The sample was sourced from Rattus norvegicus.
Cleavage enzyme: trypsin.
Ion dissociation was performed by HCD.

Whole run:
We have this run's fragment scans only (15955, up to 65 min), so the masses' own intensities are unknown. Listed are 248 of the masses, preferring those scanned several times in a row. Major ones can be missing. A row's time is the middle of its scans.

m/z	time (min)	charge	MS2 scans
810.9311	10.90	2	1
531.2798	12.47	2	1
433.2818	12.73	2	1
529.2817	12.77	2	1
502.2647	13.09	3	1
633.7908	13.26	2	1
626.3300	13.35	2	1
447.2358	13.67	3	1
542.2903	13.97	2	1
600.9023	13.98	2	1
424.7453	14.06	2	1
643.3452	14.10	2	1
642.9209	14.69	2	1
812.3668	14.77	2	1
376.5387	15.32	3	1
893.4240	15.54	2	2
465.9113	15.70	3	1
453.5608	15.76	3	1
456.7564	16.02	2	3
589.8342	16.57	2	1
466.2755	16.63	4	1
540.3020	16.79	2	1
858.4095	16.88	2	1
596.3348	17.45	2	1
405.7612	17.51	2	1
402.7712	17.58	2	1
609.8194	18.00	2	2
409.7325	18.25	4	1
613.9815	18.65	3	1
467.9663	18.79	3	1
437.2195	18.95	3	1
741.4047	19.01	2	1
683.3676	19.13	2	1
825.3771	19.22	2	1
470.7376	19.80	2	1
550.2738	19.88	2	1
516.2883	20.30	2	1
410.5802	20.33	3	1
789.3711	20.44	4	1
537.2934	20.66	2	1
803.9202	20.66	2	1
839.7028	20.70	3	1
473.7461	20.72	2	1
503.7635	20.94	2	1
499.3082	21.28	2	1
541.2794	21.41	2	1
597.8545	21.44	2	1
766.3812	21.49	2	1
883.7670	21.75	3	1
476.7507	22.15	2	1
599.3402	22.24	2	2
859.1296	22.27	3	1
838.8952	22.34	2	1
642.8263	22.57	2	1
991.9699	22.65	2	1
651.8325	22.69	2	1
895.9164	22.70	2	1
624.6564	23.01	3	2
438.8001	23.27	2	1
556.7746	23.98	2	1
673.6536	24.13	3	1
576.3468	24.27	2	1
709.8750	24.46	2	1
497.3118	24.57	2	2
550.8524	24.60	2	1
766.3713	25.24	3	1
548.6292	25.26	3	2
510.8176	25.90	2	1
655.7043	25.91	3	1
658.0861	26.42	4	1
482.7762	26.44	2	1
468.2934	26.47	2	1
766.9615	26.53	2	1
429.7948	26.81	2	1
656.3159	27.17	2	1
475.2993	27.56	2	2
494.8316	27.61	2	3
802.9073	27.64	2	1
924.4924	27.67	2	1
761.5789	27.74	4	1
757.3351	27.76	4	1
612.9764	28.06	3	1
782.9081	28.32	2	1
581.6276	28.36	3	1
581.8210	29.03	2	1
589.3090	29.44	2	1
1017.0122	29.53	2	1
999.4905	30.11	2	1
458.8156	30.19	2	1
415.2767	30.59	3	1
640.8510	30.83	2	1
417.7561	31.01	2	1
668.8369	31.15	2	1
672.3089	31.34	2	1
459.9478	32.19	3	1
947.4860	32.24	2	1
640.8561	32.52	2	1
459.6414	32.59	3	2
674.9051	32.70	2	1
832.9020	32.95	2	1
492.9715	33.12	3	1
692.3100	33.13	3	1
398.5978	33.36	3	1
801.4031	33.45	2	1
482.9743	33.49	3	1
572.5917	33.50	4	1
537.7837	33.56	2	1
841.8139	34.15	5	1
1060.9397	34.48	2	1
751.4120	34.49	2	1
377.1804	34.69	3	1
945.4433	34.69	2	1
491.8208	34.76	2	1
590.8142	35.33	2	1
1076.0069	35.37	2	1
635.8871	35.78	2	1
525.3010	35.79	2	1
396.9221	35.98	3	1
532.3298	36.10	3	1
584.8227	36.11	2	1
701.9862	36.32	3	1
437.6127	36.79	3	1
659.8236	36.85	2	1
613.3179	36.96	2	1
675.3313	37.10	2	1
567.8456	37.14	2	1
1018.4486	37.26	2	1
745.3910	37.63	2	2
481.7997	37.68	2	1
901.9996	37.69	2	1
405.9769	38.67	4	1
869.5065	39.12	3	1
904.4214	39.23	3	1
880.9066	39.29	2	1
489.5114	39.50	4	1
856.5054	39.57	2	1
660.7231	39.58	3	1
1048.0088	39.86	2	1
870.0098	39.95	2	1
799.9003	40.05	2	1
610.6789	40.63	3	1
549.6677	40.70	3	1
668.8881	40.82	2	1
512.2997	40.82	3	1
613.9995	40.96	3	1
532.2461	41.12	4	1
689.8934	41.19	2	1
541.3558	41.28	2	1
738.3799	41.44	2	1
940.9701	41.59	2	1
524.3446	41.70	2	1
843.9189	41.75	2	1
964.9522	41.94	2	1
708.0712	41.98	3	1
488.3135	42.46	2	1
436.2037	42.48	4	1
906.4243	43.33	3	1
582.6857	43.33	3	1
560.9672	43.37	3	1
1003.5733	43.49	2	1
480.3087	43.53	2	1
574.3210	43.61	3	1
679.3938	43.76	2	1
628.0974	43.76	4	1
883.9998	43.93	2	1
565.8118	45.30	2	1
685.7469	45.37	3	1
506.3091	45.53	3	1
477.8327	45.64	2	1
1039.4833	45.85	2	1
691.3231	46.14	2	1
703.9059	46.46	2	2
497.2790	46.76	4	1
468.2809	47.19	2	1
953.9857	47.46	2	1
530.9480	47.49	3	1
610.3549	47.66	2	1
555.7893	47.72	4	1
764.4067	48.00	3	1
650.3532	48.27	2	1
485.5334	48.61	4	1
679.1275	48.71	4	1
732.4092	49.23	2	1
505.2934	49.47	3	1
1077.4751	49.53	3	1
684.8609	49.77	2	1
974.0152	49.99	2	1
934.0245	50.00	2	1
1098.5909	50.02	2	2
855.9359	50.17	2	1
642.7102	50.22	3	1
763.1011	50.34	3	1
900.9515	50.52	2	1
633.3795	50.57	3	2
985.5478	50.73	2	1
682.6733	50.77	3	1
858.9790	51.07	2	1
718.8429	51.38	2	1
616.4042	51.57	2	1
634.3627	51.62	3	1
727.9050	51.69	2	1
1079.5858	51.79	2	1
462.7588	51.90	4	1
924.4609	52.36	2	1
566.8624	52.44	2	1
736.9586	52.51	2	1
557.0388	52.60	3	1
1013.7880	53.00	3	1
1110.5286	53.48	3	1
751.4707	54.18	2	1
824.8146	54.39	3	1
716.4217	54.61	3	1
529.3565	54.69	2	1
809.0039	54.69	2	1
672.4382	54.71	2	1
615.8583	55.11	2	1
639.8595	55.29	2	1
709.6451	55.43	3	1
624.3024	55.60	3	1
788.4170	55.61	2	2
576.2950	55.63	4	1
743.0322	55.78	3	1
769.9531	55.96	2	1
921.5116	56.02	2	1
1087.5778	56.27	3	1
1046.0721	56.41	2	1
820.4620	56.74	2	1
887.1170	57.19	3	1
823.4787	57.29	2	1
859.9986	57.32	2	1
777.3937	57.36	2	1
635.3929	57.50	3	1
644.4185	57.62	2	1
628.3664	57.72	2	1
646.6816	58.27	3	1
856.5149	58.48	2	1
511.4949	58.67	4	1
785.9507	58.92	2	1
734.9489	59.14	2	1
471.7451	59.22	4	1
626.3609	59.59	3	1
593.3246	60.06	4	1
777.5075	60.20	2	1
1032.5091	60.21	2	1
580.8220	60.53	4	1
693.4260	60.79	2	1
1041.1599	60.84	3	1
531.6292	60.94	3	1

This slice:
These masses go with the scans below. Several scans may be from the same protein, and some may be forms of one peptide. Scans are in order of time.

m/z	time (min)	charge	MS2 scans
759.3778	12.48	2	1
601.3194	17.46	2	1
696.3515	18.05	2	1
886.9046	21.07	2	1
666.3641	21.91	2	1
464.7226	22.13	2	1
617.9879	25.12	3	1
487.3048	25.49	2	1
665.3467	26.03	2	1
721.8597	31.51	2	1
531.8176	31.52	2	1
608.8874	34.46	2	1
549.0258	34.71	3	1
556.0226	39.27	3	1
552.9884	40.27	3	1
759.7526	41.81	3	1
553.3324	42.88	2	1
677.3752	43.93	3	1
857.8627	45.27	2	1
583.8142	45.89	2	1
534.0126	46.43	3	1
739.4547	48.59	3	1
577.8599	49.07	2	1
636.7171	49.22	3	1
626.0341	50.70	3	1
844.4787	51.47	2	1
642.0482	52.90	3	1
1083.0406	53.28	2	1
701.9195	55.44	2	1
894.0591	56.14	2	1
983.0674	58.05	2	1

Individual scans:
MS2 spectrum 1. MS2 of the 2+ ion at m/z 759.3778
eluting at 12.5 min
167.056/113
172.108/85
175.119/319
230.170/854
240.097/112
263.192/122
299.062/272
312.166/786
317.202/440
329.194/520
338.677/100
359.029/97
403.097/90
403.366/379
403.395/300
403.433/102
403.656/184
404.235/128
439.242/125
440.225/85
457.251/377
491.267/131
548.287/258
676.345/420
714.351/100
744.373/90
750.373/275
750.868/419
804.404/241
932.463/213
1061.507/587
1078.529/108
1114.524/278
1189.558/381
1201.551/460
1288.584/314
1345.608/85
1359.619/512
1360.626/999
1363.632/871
Fragment annotation: {"tag ion": 230.170, "y3-NH3": 312.166, "b8": 1061.507, "y3": 329.194, "y11": 1201.551, "b1": 317.202, "b5": 676.345, "precursor-NH3++": 750.868, "b9": 1189.558, "y4": 457.251, "y1": 175.119, "y10": 1114.524, "precursor-H2O++": 750.373, "b4": 548.287, "b6": 804.404, "b7": 932.463, "b3": 491.267, "b2": 404.235, "y4-H2O": 439.242, "y6": 714.351, "y4-NH3": 440.225}
Putative IDs:
- (tmt)-SSSGQQQEQPGR (99%)
Source protein: Proline-rich coiled-coil 2B (Prrc2b, D3ZZ51)

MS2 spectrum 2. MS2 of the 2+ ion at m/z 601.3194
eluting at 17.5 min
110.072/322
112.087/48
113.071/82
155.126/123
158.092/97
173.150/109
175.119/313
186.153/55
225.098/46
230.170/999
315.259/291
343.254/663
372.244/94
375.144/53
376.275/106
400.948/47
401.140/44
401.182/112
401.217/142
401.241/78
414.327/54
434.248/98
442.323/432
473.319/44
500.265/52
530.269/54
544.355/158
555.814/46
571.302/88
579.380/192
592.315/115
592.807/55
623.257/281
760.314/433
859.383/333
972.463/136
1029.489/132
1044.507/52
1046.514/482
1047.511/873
Fragment annotation: {"tag ion": 230.170, "b1": 343.254, "y7": 760.314, "b2": 442.323, "y8": 859.383, "imm(H)": 110.072, "y1": 175.119, "a1": 315.259, "y6": 623.257, "b3": 579.380, "precursor-H2O++": 592.315, "b7++": 434.248, "y1-NH3": 158.092, "precursor-NH3++": 592.807, "a2": 414.327, "y3-NH3": 375.144, "imm(R-NH3)": 112.087, "internal-HS": 225.098}
Putative IDs:
- (tmt)-LVHSGSGC(cam)R (99%)
Source protein: Beta-2-syntrophin (Sntb2, D3ZMX6)

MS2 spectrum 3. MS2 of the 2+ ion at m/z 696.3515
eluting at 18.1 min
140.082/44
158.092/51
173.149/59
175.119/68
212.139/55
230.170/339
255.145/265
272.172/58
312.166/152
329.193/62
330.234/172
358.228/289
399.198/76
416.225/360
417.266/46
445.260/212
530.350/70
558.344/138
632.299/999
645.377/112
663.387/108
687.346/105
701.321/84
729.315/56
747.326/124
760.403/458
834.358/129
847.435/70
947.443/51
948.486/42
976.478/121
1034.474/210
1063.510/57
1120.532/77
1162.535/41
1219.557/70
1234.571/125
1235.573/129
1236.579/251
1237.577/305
Fragment annotation: {"y6": 632.299, "b5": 760.403, "y4": 416.225, "tag ion": 230.170, "b1": 358.228, "y2-NH3": 255.145, "b2": 445.260, "y10": 1034.474, "a1": 330.234, "y3-NH3": 312.166, "b3": 558.344, "y8": 834.358, "y7": 747.326, "b7": 976.478, "b4": 645.377, "precursor-H2O++": 687.346, "b9": 1120.532, "y4-NH3": 399.198, "a3": 530.350, "b6": 847.435, "y1": 175.119, "y3": 329.193, "y2": 272.172, "b8": 1063.510, "y7-H2O": 729.315, "y1-NH3": 158.092, "y9": 947.443, "a2": 417.266, "a7": 948.486}
Putative IDs:
- (tmt)-QSISN(deam)SESGPR (99%)
Source protein: NADPH oxidase 2 (Cybb, A0A9K3Y6N7)

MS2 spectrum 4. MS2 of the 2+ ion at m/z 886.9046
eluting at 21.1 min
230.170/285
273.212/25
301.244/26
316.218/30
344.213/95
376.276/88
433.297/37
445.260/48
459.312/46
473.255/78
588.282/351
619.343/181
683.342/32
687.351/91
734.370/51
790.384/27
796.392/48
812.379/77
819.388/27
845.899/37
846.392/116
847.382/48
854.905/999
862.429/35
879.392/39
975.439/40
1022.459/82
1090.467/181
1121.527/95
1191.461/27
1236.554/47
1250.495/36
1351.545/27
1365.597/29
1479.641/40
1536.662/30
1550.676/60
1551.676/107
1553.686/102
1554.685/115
Fragment annotation: {"precursor-CH4SO++": 854.905, "b3": 588.282, "tag ion": 230.170, "b7": 1090.467, "y3-CH4SO": 619.343, "y7-CH4SO": 1121.527, "b1": 344.213, "b4": 687.351, "y1": 376.276, "y6-CH4SO": 1022.459, "b2": 473.255, "y4-CH4SO": 734.370, "b5": 847.382, "a2": 445.260, "y8-CH4SO": 1236.554, "y2-CH4SO": 459.312, "b6": 975.439, "b8": 1250.495, "y5-CH4SO": 862.429, "y3": 683.342, "a1": 316.218, "y9-CH4SO": 1365.597, "a5": 819.388}
Putative IDs:
- (tmt)-NEDVC(cam)QDC(cam)M(ox)K(tmt) (99%)
Source protein: Prosaposin (Psap, P10960)

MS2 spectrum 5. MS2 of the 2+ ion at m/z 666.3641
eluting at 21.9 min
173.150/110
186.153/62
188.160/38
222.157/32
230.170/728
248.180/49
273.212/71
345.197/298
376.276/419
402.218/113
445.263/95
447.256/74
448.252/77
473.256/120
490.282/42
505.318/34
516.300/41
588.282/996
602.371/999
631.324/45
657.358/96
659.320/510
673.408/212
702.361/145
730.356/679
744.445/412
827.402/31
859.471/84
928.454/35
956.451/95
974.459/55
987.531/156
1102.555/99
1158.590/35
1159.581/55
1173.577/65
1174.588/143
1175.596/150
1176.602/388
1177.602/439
Fragment annotation: {"y3": 602.371, "b4": 588.282, "tag ion": 230.170, "b6": 730.356, "b5": 659.320, "y1": 376.276, "y5": 744.445, "b1": 345.197, "y4": 673.408, "y8": 987.531, "a6": 702.361, "b3": 473.256, "b2": 402.218, "precursor-H2O++": 657.358, "b8": 956.451, "a3": 445.263, "y6": 859.471, "a5": 631.324, "a8": 928.454, "y2": 505.318, "b7": 827.402}
Putative IDs:
- (tmt)-DGADAAPEK(tmt) (99%)
Source protein: Ubiquitin carboxyl-terminal hydrolase MINDY-1 (Mindy1, Q5BJQ2)

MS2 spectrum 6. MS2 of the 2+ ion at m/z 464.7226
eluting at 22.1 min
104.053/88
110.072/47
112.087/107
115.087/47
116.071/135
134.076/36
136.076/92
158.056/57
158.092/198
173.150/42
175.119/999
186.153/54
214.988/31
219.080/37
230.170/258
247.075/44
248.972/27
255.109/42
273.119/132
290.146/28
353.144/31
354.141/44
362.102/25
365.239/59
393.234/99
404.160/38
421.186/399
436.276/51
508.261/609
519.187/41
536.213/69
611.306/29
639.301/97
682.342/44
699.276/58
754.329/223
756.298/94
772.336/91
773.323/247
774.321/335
Fragment annotation: none
Putative IDs: unassigned

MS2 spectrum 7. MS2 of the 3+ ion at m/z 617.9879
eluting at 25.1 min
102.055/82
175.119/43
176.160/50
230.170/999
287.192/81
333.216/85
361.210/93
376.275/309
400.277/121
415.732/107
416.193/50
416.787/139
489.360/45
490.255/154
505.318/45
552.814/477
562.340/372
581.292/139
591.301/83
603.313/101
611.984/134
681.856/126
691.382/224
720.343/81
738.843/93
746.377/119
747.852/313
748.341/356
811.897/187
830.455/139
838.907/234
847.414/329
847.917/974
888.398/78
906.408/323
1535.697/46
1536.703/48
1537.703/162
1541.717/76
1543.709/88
Fragment annotation: {"tag ion": 230.170, "y8++": 552.814, "y3": 562.340, "b4": 748.341, "b6": 906.408, "y1": 376.275, "y4": 691.382, "b2": 490.255, "b8++": 581.292, "y5-NH3": 830.455, "precursor-H2O+++": 611.984, "y10++": 681.856, "y11++": 746.377, "y5-NH3++": 415.732, "b11++": 738.843, "b1": 361.210, "a1": 333.216, "a3": 591.301, "imm(E)": 102.055, "a4": 720.343, "b6-H2O": 888.398, "y2": 505.318}
Putative IDs:
- (tmt)-MEEETGVREGEK(tmt) (99%)
Source protein: Pinin (Pnn, D3ZAY8)

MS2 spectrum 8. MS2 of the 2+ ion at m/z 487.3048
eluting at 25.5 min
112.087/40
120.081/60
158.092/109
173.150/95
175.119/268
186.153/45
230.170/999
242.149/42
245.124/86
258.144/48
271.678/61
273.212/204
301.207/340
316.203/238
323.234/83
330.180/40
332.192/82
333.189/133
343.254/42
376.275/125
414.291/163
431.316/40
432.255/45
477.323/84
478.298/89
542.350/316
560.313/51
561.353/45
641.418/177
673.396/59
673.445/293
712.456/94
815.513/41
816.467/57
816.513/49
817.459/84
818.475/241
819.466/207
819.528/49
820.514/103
Fragment annotation: {"tag ion": 230.170, "b1": 301.207, "b3": 542.350, "y1": 175.119, "a1": 273.212, "b4": 641.418, "b2": 414.291, "y3": 333.189, "y1-NH3": 158.092, "b5": 712.456, "precursor-H2O++": 478.298, "y2-NH3": 245.124, "y6": 673.396, "y5": 560.313, "internal-VAS": 258.144, "y4": 432.255, "imm(R-NH3)": 112.087}
Putative IDs:
- (tmt)-AIQVASR (99%)
Source protein: Pleckstrin (Plek, Q4KM33)

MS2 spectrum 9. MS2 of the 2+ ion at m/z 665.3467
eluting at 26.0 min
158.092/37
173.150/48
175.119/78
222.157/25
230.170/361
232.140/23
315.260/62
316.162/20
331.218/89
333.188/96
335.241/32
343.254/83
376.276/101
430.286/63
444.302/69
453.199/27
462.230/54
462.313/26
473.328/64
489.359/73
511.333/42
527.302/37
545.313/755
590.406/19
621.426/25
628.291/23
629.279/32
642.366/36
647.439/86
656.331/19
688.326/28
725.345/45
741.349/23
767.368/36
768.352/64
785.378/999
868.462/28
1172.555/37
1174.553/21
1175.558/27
Fragment annotation: {"y7": 785.378, "b3": 545.313, "tag ion": 230.170, "y3": 333.188, "b1": 343.254, "y1": 175.119, "y7-NH3": 768.352, "b2": 430.286, "a1": 315.260, "y4": 462.230, "b3-H2O": 527.302, "y1-NH3": 158.092, "y7-H2O": 767.368, "b4": 642.366, "y6": 688.326, "b6": 868.462, "internal-PPEE": 453.199, "y2": 232.140, "y3-NH3": 316.162}
Putative IDs:
- (tmt)-LSDPPEETGR (99%)
Source protein: COX assembly mitochondrial protein (Cmc2, A0A8I6A307)

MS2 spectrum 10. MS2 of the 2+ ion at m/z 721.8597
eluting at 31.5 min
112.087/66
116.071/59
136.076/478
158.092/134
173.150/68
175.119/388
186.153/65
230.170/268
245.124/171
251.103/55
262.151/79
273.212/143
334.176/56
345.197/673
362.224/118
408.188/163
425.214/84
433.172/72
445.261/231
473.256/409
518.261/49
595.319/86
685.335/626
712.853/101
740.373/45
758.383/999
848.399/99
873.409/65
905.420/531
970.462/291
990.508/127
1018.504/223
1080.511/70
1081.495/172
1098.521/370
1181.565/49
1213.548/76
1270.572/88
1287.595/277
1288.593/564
Fragment annotation: {"y6": 758.383, "b1": 345.197, "b4": 685.335, "b6": 905.420, "imm(Y)": 136.076, "b2": 473.256, "y1": 175.119, "y9": 1098.521, "y8": 970.462, "tag ion": 230.170, "a2": 445.261, "b7": 1018.504, "y9-NH3": 1081.495, "y2-NH3": 245.124, "y3-NH3": 408.188, "y1-NH3": 158.092, "a7": 990.508, "precursor-H2O++": 712.853, "b5": 848.399, "y5": 595.319, "y3": 425.214, "y2": 262.151, "internal-PDYG": 433.172, "y9-H2O": 1080.511, "imm(R-NH3)": 112.087, "y7": 873.409, "internal-YGI": 334.176, "internal-YS": 251.103, "b8": 1181.565, "y6-H2O": 740.373}
Putative IDs:
- (tmt)-DQPDYGIYSR (99%)
Source protein: Dedicator of cytokinesis 2 (Dock2, A0A8I5ZRT6)

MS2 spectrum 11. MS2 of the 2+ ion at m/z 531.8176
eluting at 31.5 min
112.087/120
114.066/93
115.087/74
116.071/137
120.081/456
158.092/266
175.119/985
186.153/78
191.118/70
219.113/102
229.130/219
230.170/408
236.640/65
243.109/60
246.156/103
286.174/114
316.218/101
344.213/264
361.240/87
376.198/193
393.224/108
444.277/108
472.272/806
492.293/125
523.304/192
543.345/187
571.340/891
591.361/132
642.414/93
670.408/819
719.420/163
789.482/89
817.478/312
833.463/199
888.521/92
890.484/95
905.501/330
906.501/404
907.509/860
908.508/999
Fragment annotation: {"y1": 175.119, "b3": 571.340, "b4": 670.408, "b2": 472.272, "imm(F)": 120.081, "tag ion": 230.170, "b5": 817.478, "y1-NH3": 158.092, "b1": 344.213, "y2-NH3": 229.130, "y3-NH3": 376.198, "precursor-NH3++": 523.304, "a3": 543.345, "y6": 719.420, "y5": 591.361, "y4": 492.293, "imm(R-NH3)": 112.087, "y3": 393.224, "a2": 444.277, "y2": 246.156, "internal-FA": 219.113, "a1": 316.218, "a4": 642.414, "b6": 888.521, "a5": 789.482, "internal-FA-CO": 191.118}
Putative IDs:
- (tmt)-NQVVFAR (99%)
Source protein: Endoplasmic reticulum resident protein 44 (Erp44, A6KJF6)

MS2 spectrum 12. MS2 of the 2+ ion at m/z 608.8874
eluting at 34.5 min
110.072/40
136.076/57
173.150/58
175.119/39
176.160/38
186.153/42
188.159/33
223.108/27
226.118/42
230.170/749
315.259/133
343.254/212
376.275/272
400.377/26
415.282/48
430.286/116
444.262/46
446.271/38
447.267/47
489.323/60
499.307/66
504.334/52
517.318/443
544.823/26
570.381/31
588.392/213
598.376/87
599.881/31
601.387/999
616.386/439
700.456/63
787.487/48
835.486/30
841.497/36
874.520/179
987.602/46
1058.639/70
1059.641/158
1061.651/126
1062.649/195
Fragment annotation: {"y3": 601.387, "tag ion": 230.170, "b3": 517.318, "b4": 616.386, "y1": 376.275, "a4": 588.392, "b1": 343.254, "y6": 874.520, "a1": 315.259, "b2": 430.286, "b4-H2O": 598.376, "b3-H2O": 499.307, "y4": 700.456, "a3": 489.323, "y2": 504.334, "y5": 787.487, "internal-PQ": 226.118, "b6": 841.497, "precursor-H2O++": 599.881}
Putative IDs:
- (tmt)-LSSVPQK(tmt) (99%)
Source protein: Autophagy related 2B (Atg2b, F1MAF8)

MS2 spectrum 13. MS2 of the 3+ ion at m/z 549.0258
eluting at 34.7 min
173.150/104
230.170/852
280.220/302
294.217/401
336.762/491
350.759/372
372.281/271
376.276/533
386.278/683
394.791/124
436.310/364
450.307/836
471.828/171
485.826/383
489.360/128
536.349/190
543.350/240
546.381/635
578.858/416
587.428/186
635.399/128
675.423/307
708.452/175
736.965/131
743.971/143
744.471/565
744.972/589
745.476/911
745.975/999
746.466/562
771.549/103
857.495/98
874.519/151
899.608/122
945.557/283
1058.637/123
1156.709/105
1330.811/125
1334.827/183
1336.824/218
Fragment annotation: {"tag ion": 230.170, "b4++": 450.307, "b3++": 386.278, "y3": 546.381, "y5": 746.466, "y1": 376.276, "b7++": 578.858, "b1++": 294.217, "b5++": 485.826, "b2++": 350.759, "y4": 675.423, "y7": 945.557, "precursor-NH3+++": 543.350, "b1": 587.428, "y6": 874.519, "y2": 489.360, "b8++": 635.399, "y8": 1058.637, "b4": 899.608, "b7": 1156.709, "b3": 771.549, "y6-NH3": 857.495}
Putative IDs:
- (tmt)-K(tmt)IAQAEGLK(tmt) (99%)
Source protein: Histidine triad nucleotide binding protein 2 (Hint2, D4AB01)

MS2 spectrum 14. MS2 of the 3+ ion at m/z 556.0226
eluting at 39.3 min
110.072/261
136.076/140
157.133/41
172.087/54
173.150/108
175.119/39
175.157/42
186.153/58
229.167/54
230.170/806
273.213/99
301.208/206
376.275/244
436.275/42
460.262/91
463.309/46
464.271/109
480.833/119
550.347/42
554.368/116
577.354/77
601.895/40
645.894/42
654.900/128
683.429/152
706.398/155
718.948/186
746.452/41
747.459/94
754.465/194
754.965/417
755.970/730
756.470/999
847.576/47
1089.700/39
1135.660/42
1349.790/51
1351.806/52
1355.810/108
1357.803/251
Fragment annotation: {"tag ion": 230.170, "y1": 376.275, "b1": 301.208, "b4": 706.398, "y7++": 683.429, "imm(Y)": 136.076, "y4++": 480.833, "b2": 464.271, "a1": 273.213, "b3": 577.354, "y3": 847.576, "b7++": 645.894, "a2": 436.275, "precursor-NH3+++": 550.347, "y6++": 601.895, "y5": 1089.700}
Putative IDs:
- (tmt)-AYIEINK(tmt)K(tmt) (99%)
Source protein: Zinc finger protein 638 (Zfp638, A0ABK0LYF2)

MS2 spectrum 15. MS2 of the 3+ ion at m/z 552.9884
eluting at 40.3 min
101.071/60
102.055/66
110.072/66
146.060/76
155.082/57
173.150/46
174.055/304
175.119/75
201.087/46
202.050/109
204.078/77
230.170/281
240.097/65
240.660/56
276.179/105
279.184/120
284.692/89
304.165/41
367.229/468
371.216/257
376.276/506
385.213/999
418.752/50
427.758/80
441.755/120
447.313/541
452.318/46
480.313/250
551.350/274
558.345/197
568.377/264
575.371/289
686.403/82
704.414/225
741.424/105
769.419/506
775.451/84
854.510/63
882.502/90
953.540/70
Fragment annotation: {"b4++": 385.213, "y2": 447.313, "y1": 376.276, "b4": 769.419, "b1": 367.229, "y3": 575.371, "tag ion": 230.170, "b3": 551.350, "b2": 480.313, "y4": 704.414, "y3-NH3": 558.345, "b5++": 441.755, "b3++": 276.179, "a4": 741.424, "b5": 882.502, "y5": 775.451, "y4-H2O": 686.403, "b6": 953.540, "imm(H)": 110.072, "imm(E)": 102.055, "a5": 854.510, "imm(Q)": 101.071, "b2++": 240.660, "internal-AE": 201.087, "a2": 452.318}
Putative IDs:
- (tmt)-HIAW(diox)LAEQAK(tmt) (90%)
Source protein: Beta-2-syntrophin (Sntb2, D3ZMX6)

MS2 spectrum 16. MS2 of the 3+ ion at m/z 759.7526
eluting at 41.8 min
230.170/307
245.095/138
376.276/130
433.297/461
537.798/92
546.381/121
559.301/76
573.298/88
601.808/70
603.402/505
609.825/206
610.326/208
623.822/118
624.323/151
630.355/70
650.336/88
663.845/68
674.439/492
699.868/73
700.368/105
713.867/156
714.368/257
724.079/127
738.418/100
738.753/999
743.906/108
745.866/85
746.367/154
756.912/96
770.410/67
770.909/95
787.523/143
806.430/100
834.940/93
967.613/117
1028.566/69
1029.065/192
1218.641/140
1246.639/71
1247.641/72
Fragment annotation: {"y4": 603.402, "y5": 674.439, "y2": 433.297, "tag ion": 230.170, "b9++ iso1": 624.323, "y6": 787.523, "a9": 1218.641, "y1": 376.276, "y3": 546.381, "b9++": 623.822, "y8-CH4SO": 967.613, "precursor-CH4SO+++": 738.418, "b8++": 573.298, "b11++": 745.866, "b9 iso1": 1247.641, "b9": 1246.639, "b3-NH3": 630.355}
Putative IDs:
- (tmt)-NFRPGTENTPM(ox)IAGLGK(tmt) (99%)
Source protein: Selenocysteine lyase (Scly, Q68FT9)

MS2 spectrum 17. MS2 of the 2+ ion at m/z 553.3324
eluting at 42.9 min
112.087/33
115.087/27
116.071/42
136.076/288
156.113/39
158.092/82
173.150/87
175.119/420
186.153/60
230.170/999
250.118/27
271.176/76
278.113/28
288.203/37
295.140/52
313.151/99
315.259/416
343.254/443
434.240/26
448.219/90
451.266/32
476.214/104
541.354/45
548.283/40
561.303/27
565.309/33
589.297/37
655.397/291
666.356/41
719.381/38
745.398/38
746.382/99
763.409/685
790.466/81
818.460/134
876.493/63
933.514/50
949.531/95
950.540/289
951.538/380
Fragment annotation: {"tag ion": 230.170, "y6": 763.409, "b1": 343.254, "y1": 175.119, "a1": 315.259, "b4": 655.397, "imm(Y)": 136.076, "b5": 818.460, "internal-PTNY": 476.214, "y6-NH3": 746.382, "internal-PTN": 313.151, "y1-NH3": 158.092, "a5": 790.466, "y2-NH3": 271.176, "internal-PTN-H2O": 295.140, "b3": 541.354, "y5": 666.356, "y4-NH3": 548.283, "y6-H2O": 745.398, "internal-PTNYL": 589.297, "y2": 288.203, "imm(R-NH3)": 112.087, "y4": 565.309, "y3": 451.266, "internal-NY": 278.113, "internal-NY-CO": 250.118, "y3-NH3": 434.240}
Putative IDs:
- (tmt)-IPTNYLR (99%)
Source protein: Polyribonucleotide nucleotidyltransferase 1, mitochondrial (Pnpt1, G3V6G7)

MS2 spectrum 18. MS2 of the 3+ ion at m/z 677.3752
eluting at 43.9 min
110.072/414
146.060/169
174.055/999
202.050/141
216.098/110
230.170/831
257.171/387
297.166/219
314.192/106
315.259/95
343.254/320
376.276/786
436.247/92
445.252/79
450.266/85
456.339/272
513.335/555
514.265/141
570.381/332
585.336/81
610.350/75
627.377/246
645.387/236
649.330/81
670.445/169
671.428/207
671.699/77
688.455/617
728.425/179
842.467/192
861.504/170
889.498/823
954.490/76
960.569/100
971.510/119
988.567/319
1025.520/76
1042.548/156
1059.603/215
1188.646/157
Fragment annotation: {"tag ion": 230.170, "b5": 889.498, "y1": 376.276, "y2": 513.335, "imm(H)": 110.072, "y2++": 257.171, "b3": 570.381, "b1": 343.254, "b6": 988.567, "b2": 456.339, "y3": 627.377, "b7": 1059.603, "b4": 671.428, "y5": 842.467, "y4": 728.425, "a5": 861.504, "b8": 1188.646, "y7": 1042.548, "y6": 971.510, "internal-NT": 216.098, "y3++": 314.192, "a6": 960.569, "a1": 315.259, "precursor-NH3+++": 671.699, "y7-NH3": 1025.520, "y6-NH3": 954.490, "y3-NH3": 610.350}
Putative IDs:
- (tmt)-LINTW(diox)VAENTNHK(tmt) (90%)
Source protein: Plasma protease C1 inhibitor (Serping1, Q6P734)

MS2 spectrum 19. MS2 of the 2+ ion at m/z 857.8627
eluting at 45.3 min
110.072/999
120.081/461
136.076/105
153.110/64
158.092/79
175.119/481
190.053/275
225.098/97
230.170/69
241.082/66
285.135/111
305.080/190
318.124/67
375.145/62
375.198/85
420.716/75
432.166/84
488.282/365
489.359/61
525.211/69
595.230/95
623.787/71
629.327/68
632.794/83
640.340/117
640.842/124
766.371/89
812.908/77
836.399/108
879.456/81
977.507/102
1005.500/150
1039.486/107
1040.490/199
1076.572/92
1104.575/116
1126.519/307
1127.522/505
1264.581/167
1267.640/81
Fragment annotation: {"imm(H)": 110.072, "y1": 175.119, "imm(F)": 120.081, "y4": 488.282, "y9": 1126.519, "b1": 190.053, "b2": 305.080, "internal-FH": 285.135, "y8": 1039.486, "imm(Y)": 136.076, "internal-HS": 225.098, "y6": 766.371, "y3": 375.198, "y7": 879.456, "y1-NH3": 158.092, "b4-CH4SO": 525.211, "b2-CH4SO": 241.082}
Putative IDs:
- (ac)-M(ox)DFHSC(cam)LYDIAER (99%)
Source protein: Caspase-8 (Casp8, Q9JHX4)

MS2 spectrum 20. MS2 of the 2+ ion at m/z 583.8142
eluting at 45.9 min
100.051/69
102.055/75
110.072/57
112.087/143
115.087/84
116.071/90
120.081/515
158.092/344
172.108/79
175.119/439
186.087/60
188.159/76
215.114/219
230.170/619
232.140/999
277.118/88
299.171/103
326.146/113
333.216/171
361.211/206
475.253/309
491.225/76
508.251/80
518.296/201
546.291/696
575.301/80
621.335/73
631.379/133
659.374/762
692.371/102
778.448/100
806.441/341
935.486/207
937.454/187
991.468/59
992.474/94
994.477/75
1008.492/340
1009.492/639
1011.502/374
Fragment annotation: {"y2": 232.140, "b4": 659.374, "b3": 546.291, "tag ion": 230.170, "imm(F)": 120.081, "y1": 175.119, "y1-NH3": 158.092, "b5": 806.441, "b2": 475.253, "y2-NH3": 215.114, "b6": 935.486, "b1": 361.211, "a3": 518.296, "a1": 333.216, "imm(R-NH3)": 112.087, "a4": 631.379, "internal-NAL": 299.171, "y6": 692.371, "a5": 778.448, "internal-FE": 277.118, "precursor-NH3++": 575.301, "y4": 508.251, "y4-NH3": 491.225, "imm(E)": 102.055, "y5": 621.335, "internal-NA": 186.087}
Putative IDs:
- (tmt)-MNALFEGR (99%)
Source protein: Pinin (Pnn, D3ZAY8)

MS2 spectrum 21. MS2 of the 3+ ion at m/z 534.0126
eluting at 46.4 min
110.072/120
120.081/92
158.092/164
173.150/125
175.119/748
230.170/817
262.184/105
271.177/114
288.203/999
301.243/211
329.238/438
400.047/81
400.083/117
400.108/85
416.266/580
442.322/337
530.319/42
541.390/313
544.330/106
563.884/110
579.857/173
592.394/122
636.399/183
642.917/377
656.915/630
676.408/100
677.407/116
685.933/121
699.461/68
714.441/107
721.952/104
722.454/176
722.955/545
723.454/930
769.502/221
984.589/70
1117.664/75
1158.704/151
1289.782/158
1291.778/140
Fragment annotation: {"y2": 288.203, "tag ion": 230.170, "y1": 175.119, "b8++": 656.915, "y5++": 416.266, "b1": 329.238, "b2": 442.322, "b3": 541.390, "b5": 769.502, "a1": 301.243, "y9++": 636.399, "y8++": 579.857, "y1-NH3": 158.092, "y8": 1158.704, "b7++": 592.394, "y2-NH3": 271.177, "b6++": 563.884, "internal-K(tmt)GE": 544.330, "y7++": 530.319}
Putative IDs:
- (tmt)-VIVLDK(tmt)GEIR (99%)
Source protein: Multidrug resistance-associated protein 1 (Abcc1, Q8CG09)

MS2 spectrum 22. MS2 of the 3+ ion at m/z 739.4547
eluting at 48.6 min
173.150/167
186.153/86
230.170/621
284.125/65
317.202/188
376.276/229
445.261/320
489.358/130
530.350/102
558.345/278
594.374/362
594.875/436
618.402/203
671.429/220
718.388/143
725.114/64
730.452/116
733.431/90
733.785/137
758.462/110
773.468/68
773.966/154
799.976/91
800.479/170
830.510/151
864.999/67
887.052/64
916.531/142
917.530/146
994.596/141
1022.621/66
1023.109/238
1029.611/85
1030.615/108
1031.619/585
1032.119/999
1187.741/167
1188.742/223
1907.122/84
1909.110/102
Fragment annotation: {"tag ion": 230.170, "y6++ iso1": 594.875, "y6++": 594.374, "b2": 445.261, "b3": 558.345, "y1": 376.276, "y6 iso1": 1188.742, "b4": 671.429, "y3": 618.402, "b1": 317.202, "b11++ iso1": 800.479, "y6": 1187.741, "b7 iso1": 917.530, "b7": 916.531, "precursor-NH3+++": 733.785, "y2": 489.358, "b5": 758.462, "b8 iso1": 1030.615, "a3": 530.350, "b11++": 799.976, "y4": 733.431, "b8": 1029.611, "y10++": 773.468}
Putative IDs:
- (tmt)-SQLLSGTLPK(tmt)DELK(tmt) (99%)
Source protein: Dedicator of cytokinesis 2 (Dock2, A0A8I5ZRT6)

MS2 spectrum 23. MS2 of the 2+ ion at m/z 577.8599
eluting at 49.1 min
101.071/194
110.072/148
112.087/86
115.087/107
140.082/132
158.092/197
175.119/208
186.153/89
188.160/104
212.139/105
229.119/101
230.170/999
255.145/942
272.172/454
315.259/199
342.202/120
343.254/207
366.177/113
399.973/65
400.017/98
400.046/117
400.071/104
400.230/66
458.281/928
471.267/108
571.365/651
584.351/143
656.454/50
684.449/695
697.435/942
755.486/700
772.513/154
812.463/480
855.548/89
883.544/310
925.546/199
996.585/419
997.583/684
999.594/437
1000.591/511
Fragment annotation: {"tag ion": 230.170, "y6": 697.435, "y2-NH3": 255.145, "b2": 458.281, "b5": 755.486, "b4": 684.449, "b3": 571.365, "y7": 812.463, "y2": 272.172, "b6": 883.544, "y1": 175.119, "b1": 343.254, "a1": 315.259, "y1-NH3": 158.092, "imm(Q)": 101.071, "y5": 584.351, "internal-DLL": 342.202, "y4": 471.267, "internal-DL": 229.119, "a6": 855.548, "imm(R-NH3)": 112.087, "y3": 400.230, "a4": 656.454}
Putative IDs:
- (tmt)-IDLLAQPR (99%)
Source protein: Centrosomal protein 170 (Cep170, A0A0G2K315)

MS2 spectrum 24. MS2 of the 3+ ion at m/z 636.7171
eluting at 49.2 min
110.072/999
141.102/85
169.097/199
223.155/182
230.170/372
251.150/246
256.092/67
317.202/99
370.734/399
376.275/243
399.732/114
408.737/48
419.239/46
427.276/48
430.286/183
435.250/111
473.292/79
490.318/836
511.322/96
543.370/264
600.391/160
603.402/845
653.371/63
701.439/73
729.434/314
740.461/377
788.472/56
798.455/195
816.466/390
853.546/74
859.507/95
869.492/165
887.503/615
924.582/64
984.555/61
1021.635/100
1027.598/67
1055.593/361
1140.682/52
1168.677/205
Fragment annotation: {"imm(H)": 110.072, "y3": 603.402, "y2": 490.318, "b7": 887.503, "y4++": 370.734, "b6": 816.466, "y4": 740.461, "tag ion": 230.170, "b9": 1055.593, "b5": 729.434, "b3": 543.370, "internal-LH": 251.150, "y1": 376.275, "b10": 1168.677, "internal-AP": 169.097, "b6-H2O": 798.455, "b2": 430.286, "internal-LH-CO": 223.155, "b7-H2O": 869.492, "b4": 600.391, "y7": 1021.635, "b1": 317.202, "y7++": 511.322, "a7": 859.507, "internal-AP-CO": 141.102, "y2-NH3": 473.292, "y5": 853.546, "a5": 701.439, "a9": 1027.598, "y6": 924.582, "b11++": 653.371, "b8": 984.555, "a6": 788.472, "a10": 1140.682, "y5++": 427.276, "internal-PALH": 419.239}
Putative IDs:
- (tmt)-SLLGESAPALHLNK(tmt) (99%)
Source protein: Arf-GAP domain and FG repeat-containing protein 1 (Agfg1, Q4KLH5)

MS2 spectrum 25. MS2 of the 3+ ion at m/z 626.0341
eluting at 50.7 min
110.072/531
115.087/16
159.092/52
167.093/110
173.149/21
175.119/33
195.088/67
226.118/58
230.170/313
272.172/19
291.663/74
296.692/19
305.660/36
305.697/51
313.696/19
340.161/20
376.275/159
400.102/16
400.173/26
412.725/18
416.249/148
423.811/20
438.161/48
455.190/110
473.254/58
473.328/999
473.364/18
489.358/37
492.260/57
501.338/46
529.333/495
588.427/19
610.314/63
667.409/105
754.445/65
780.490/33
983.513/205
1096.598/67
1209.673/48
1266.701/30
Fragment annotation: {"y2": 473.328, "imm(H)": 110.072, "b2": 529.333, "tag ion": 230.170, "b6": 983.513, "y1": 376.275, "b1": 416.249, "internal-PQND": 455.190, "internal-GH-CO": 167.093, "y4": 667.409, "b7": 1096.598, "internal-GH": 195.088, "b4": 754.445, "internal-PQ": 226.118, "imm(W)": 159.092, "y3++": 305.697, "b8": 1209.673, "a2": 501.338, "y5": 780.490, "b9": 1266.701, "internal-PQN": 340.161}
Putative IDs:
- (tmt)-WLPQNDLLGHPK(tmt) (80%)
- (tmt)-WIPQNDLLGHPK(tmt) (10%)
- (tmt)-WLPQNDILGHPK(tmt) (10%)
Mass alone cannot separate the I and L versions.
Source protein: UDP-glucuronosyltransferase 1A7 (Ugt1a7, Q64633) (or a close relative)

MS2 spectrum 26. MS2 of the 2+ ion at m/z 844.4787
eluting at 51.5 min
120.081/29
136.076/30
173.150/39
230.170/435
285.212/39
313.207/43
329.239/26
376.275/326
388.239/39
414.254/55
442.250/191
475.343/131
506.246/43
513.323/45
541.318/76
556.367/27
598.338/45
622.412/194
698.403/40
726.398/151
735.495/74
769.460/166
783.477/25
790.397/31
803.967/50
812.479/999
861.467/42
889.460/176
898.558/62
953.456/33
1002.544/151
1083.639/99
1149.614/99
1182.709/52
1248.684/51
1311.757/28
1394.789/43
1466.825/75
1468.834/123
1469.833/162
Fragment annotation: {"precursor-CH4SO++": 812.479, "tag ion": 230.170, "y1": 376.275, "y3": 622.412, "b2-CH4SO": 442.250, "b6-CH4SO": 889.460, "b5-CH4SO": 726.398, "b7-CH4SO": 1002.544, "y2": 475.343, "b8-CH4SO": 1149.614, "y7": 1083.639, "b3-CH4SO": 541.318, "y4": 735.495, "y5": 898.558, "y8": 1182.709, "b9-CH4SO": 1248.684, "b4-CH4SO": 598.338, "b2": 506.246, "b6": 953.456, "b5": 790.397, "imm(Y)": 136.076, "imm(F)": 120.081, "y9": 1311.757}
Putative IDs:
- (tmt)-M(ox)EVGQYIFVK(tmt) (99%)
Source protein: NADPH oxidase 2 (Cybb, A0A9K3Y6N7)

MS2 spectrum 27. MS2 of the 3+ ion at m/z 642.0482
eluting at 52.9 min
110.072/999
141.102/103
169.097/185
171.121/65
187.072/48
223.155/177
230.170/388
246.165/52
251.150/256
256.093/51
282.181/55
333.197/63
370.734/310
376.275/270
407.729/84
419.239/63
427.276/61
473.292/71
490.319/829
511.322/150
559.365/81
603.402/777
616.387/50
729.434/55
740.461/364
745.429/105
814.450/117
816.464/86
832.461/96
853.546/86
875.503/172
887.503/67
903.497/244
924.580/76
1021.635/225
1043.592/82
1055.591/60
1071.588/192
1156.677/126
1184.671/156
Fragment annotation: none
Putative IDs: no peptide assigned

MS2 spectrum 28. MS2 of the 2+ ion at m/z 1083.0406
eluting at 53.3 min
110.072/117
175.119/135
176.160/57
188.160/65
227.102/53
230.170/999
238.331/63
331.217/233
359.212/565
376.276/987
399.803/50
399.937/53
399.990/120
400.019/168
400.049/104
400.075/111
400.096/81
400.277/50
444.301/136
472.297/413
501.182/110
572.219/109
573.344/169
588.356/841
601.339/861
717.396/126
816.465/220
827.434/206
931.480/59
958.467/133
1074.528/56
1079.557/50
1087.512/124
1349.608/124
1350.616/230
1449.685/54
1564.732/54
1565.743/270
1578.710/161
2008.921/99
Fragment annotation: {"tag ion": 230.170, "y1": 376.276, "b3": 601.339, "y3": 588.356, "b1": 359.212, "b2": 472.297, "a1": 331.217, "y5": 816.465, "b5": 827.434, "a3": 573.344, "a2": 444.301, "b6": 958.467, "y4": 717.396, "b9": 1349.608, "b7": 1087.512, "y6": 931.480, "precursor-NH3++": 1074.528, "y10-H2O": 1449.685, "y11": 1564.732, "internal-EP": 227.102}
Putative IDs:
- (tmt)-ELEPEMEFDVEPDK(tmt) (99%)
Source protein: Pinin (Pnn, D3ZAY8)

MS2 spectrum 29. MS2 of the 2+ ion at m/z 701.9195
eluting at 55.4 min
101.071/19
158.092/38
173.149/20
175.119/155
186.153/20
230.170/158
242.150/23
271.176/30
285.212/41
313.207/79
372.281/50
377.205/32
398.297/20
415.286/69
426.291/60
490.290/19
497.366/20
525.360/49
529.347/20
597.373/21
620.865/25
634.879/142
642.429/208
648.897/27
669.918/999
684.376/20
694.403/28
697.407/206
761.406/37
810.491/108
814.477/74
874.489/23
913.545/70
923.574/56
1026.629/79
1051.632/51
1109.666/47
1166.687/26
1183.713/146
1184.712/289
Fragment annotation: {"precursor-CH4SO++": 669.918, "y5": 642.429, "b5-CH4SO": 697.407, "tag ion": 230.170, "y1": 175.119, "b6-CH4SO": 810.491, "y9": 1026.629, "y5-NH3++": 313.207, "y7": 814.477, "y8": 913.545, "b2-CH4SO": 426.291, "b7-CH4SO": 923.574, "b8-CH4SO": 1051.632, "b3-CH4SO": 525.360, "y1-NH3": 158.092, "b5": 761.406, "b1": 377.205, "y2-NH3": 271.176, "b6": 874.489, "y4": 529.347, "imm(Q)": 101.071, "b2": 490.290}
Putative IDs:
- (tmt)-M(ox)LVGDIIQIR (99%)
Source protein: Dedicator of cytokinesis 2 (Dock2, A0A8I5ZRT6)

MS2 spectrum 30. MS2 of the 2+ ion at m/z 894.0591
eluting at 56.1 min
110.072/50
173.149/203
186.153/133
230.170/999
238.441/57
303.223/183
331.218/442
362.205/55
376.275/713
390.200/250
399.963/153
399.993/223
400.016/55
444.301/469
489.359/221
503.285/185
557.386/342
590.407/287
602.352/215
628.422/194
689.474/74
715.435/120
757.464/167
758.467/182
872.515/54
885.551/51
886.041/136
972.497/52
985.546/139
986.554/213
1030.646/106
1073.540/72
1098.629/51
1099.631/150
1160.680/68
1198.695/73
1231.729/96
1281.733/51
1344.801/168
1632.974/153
Fragment annotation: {"tag ion": 230.170, "y1": 376.275, "b2": 444.301, "b1": 331.218, "b3": 557.386, "y3": 590.407, "y2": 489.359, "b4": 628.422, "a1": 303.223, "b5": 757.464, "b7": 985.546, "y7": 1030.646, "y4": 689.474, "b8": 1098.629, "b10-NH3": 1281.733}
Putative IDs:
- (tmt)-TILAENNLVTLK(tmt) (99%)
Source protein: Caspase-8 (Casp8, Q9JHX4)

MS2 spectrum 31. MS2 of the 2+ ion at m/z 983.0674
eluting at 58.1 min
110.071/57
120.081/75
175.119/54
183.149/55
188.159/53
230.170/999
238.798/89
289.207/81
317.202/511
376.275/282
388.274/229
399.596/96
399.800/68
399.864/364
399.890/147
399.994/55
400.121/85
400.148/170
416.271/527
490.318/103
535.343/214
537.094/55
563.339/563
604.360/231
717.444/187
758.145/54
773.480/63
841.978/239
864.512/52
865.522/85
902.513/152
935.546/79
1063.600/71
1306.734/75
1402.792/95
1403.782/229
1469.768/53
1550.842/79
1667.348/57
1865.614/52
Fragment annotation: {"tag ion": 230.170, "b3": 563.339, "b2": 416.271, "b1": 317.202, "y1": 376.275, "y3": 604.360, "a2": 388.274, "a3": 535.343, "y4": 717.444, "b6": 902.513, "y2": 490.318, "y10": 1402.792, "a1": 289.207, "y6": 935.546, "imm(F)": 120.081, "y7": 1063.600, "b5": 773.480, "y5": 864.512}
Putative IDs:
- (tmt)-SVFPLEQAFINNK(tmt) (99%)
Source protein: Alpha-N-acetylglucosaminidase (Naglu, D3ZZL3)

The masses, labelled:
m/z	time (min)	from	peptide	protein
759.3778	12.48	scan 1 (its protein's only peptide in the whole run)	(tmt)-SSSGQQQEQPGR	Prrc2b (rests on one peptide)
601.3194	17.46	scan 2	(tmt)-LVHSGSGC(cam)R	Sntb2
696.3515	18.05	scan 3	(tmt)-QSISN(deam)SESGPR	Cybb
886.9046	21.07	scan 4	(tmt)-NEDVC(cam)QDC(cam)M(ox)K(tmt)	Psap
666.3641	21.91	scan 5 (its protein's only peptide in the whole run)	(tmt)-DGADAAPEK(tmt)	Mindy1 (rests on one peptide)
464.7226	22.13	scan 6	not assigned	-
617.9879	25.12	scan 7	(tmt)-MEEETGVREGEK(tmt)	Pnn
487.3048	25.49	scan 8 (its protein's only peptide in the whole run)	(tmt)-AIQVASR	Plek (rests on one peptide)
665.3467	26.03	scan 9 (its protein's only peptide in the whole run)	(tmt)-LSDPPEETGR	Cmc2 (rests on one peptide)
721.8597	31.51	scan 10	(tmt)-DQPDYGIYSR	Dock2
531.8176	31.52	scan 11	(tmt)-NQVVFAR	Erp44
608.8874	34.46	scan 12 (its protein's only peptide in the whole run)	(tmt)-LSSVPQK(tmt)	Atg2b (rests on one peptide)
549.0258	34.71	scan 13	(tmt)-K(tmt)IAQAEGLK(tmt)	Hint2
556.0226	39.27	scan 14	(tmt)-AYIEINK(tmt)K(tmt)	Zfp638
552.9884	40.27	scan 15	(tmt)-HIAW(diox)LAEQAK(tmt)	Sntb2
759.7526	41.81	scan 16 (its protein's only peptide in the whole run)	(tmt)-NFRPGTENTPM(ox)IAGLGK(tmt)	Scly (rests on one peptide)
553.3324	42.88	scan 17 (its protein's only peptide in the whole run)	(tmt)-IPTNYLR	Pnpt1 (rests on one peptide)
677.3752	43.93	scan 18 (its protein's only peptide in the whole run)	(tmt)-LINTW(diox)VAENTNHK(tmt)	Serping1 (rests on one peptide)
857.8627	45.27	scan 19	(ac)-M(ox)DFHSC(cam)LYDIAER	Casp8
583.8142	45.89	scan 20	(tmt)-MNALFEGR	Pnn
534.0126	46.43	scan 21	(tmt)-VIVLDK(tmt)GEIR	Abcc1
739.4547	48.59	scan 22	(tmt)-SQLLSGTLPK(tmt)DELK(tmt)	Dock2
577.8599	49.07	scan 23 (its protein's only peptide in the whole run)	(tmt)-IDLLAQPR	Cep170 (rests on one peptide)
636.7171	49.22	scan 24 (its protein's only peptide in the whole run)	(tmt)-SLLGESAPALHLNK(tmt)	Agfg1 (rests on one peptide)
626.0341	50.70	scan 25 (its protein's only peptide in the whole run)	(tmt)-WLPQNDLLGHPK(tmt) (I or L uncertain)	Ugt1a7 (or a close relative) (rests on one peptide)
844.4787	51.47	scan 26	(tmt)-M(ox)EVGQYIFVK(tmt)	Cybb
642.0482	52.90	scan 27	not assigned	-
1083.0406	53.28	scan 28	(tmt)-ELEPEMEFDVEPDK(tmt)	Pnn
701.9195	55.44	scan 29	(tmt)-M(ox)LVGDIIQIR	Dock2
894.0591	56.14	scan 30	(tmt)-TILAENNLVTLK(tmt)	Casp8
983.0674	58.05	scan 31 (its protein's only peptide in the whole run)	(tmt)-SVFPLEQAFINNK(tmt)	Naglu (rests on one peptide)

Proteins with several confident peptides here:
- Scans 2 and 15: 2 peptides of Beta-2-syntrophin (Sntb2, D3ZMX6). These scans cover residues 353-362 and 409-417 of its 565 residues.
- Scans 3 and 26: 2 peptides of NADPH oxidase 2 (Cybb, A0A9K3Y6N7). These scans cover residues 319-328 and 549-559 of its 570 residues.
- Scans 7, 20 and 28: 3 peptides of Pinin (Pnn, D3ZAY8). These scans cover residues 263-270, 365-376 and 423-436 of its 729 residues.
- Scans 10, 22 and 29: 3 peptides of Dedicator of cytokinesis 2 (Dock2, A0A8I5ZRT6). These scans cover residues 129-142, 205-214 and 385-394 of its 1829 residues.
- Scans 19 and 30: 2 peptides of Caspase-8 (Casp8, Q9JHX4). These scans cover residues 1-13 and 150-161 of its 482 residues.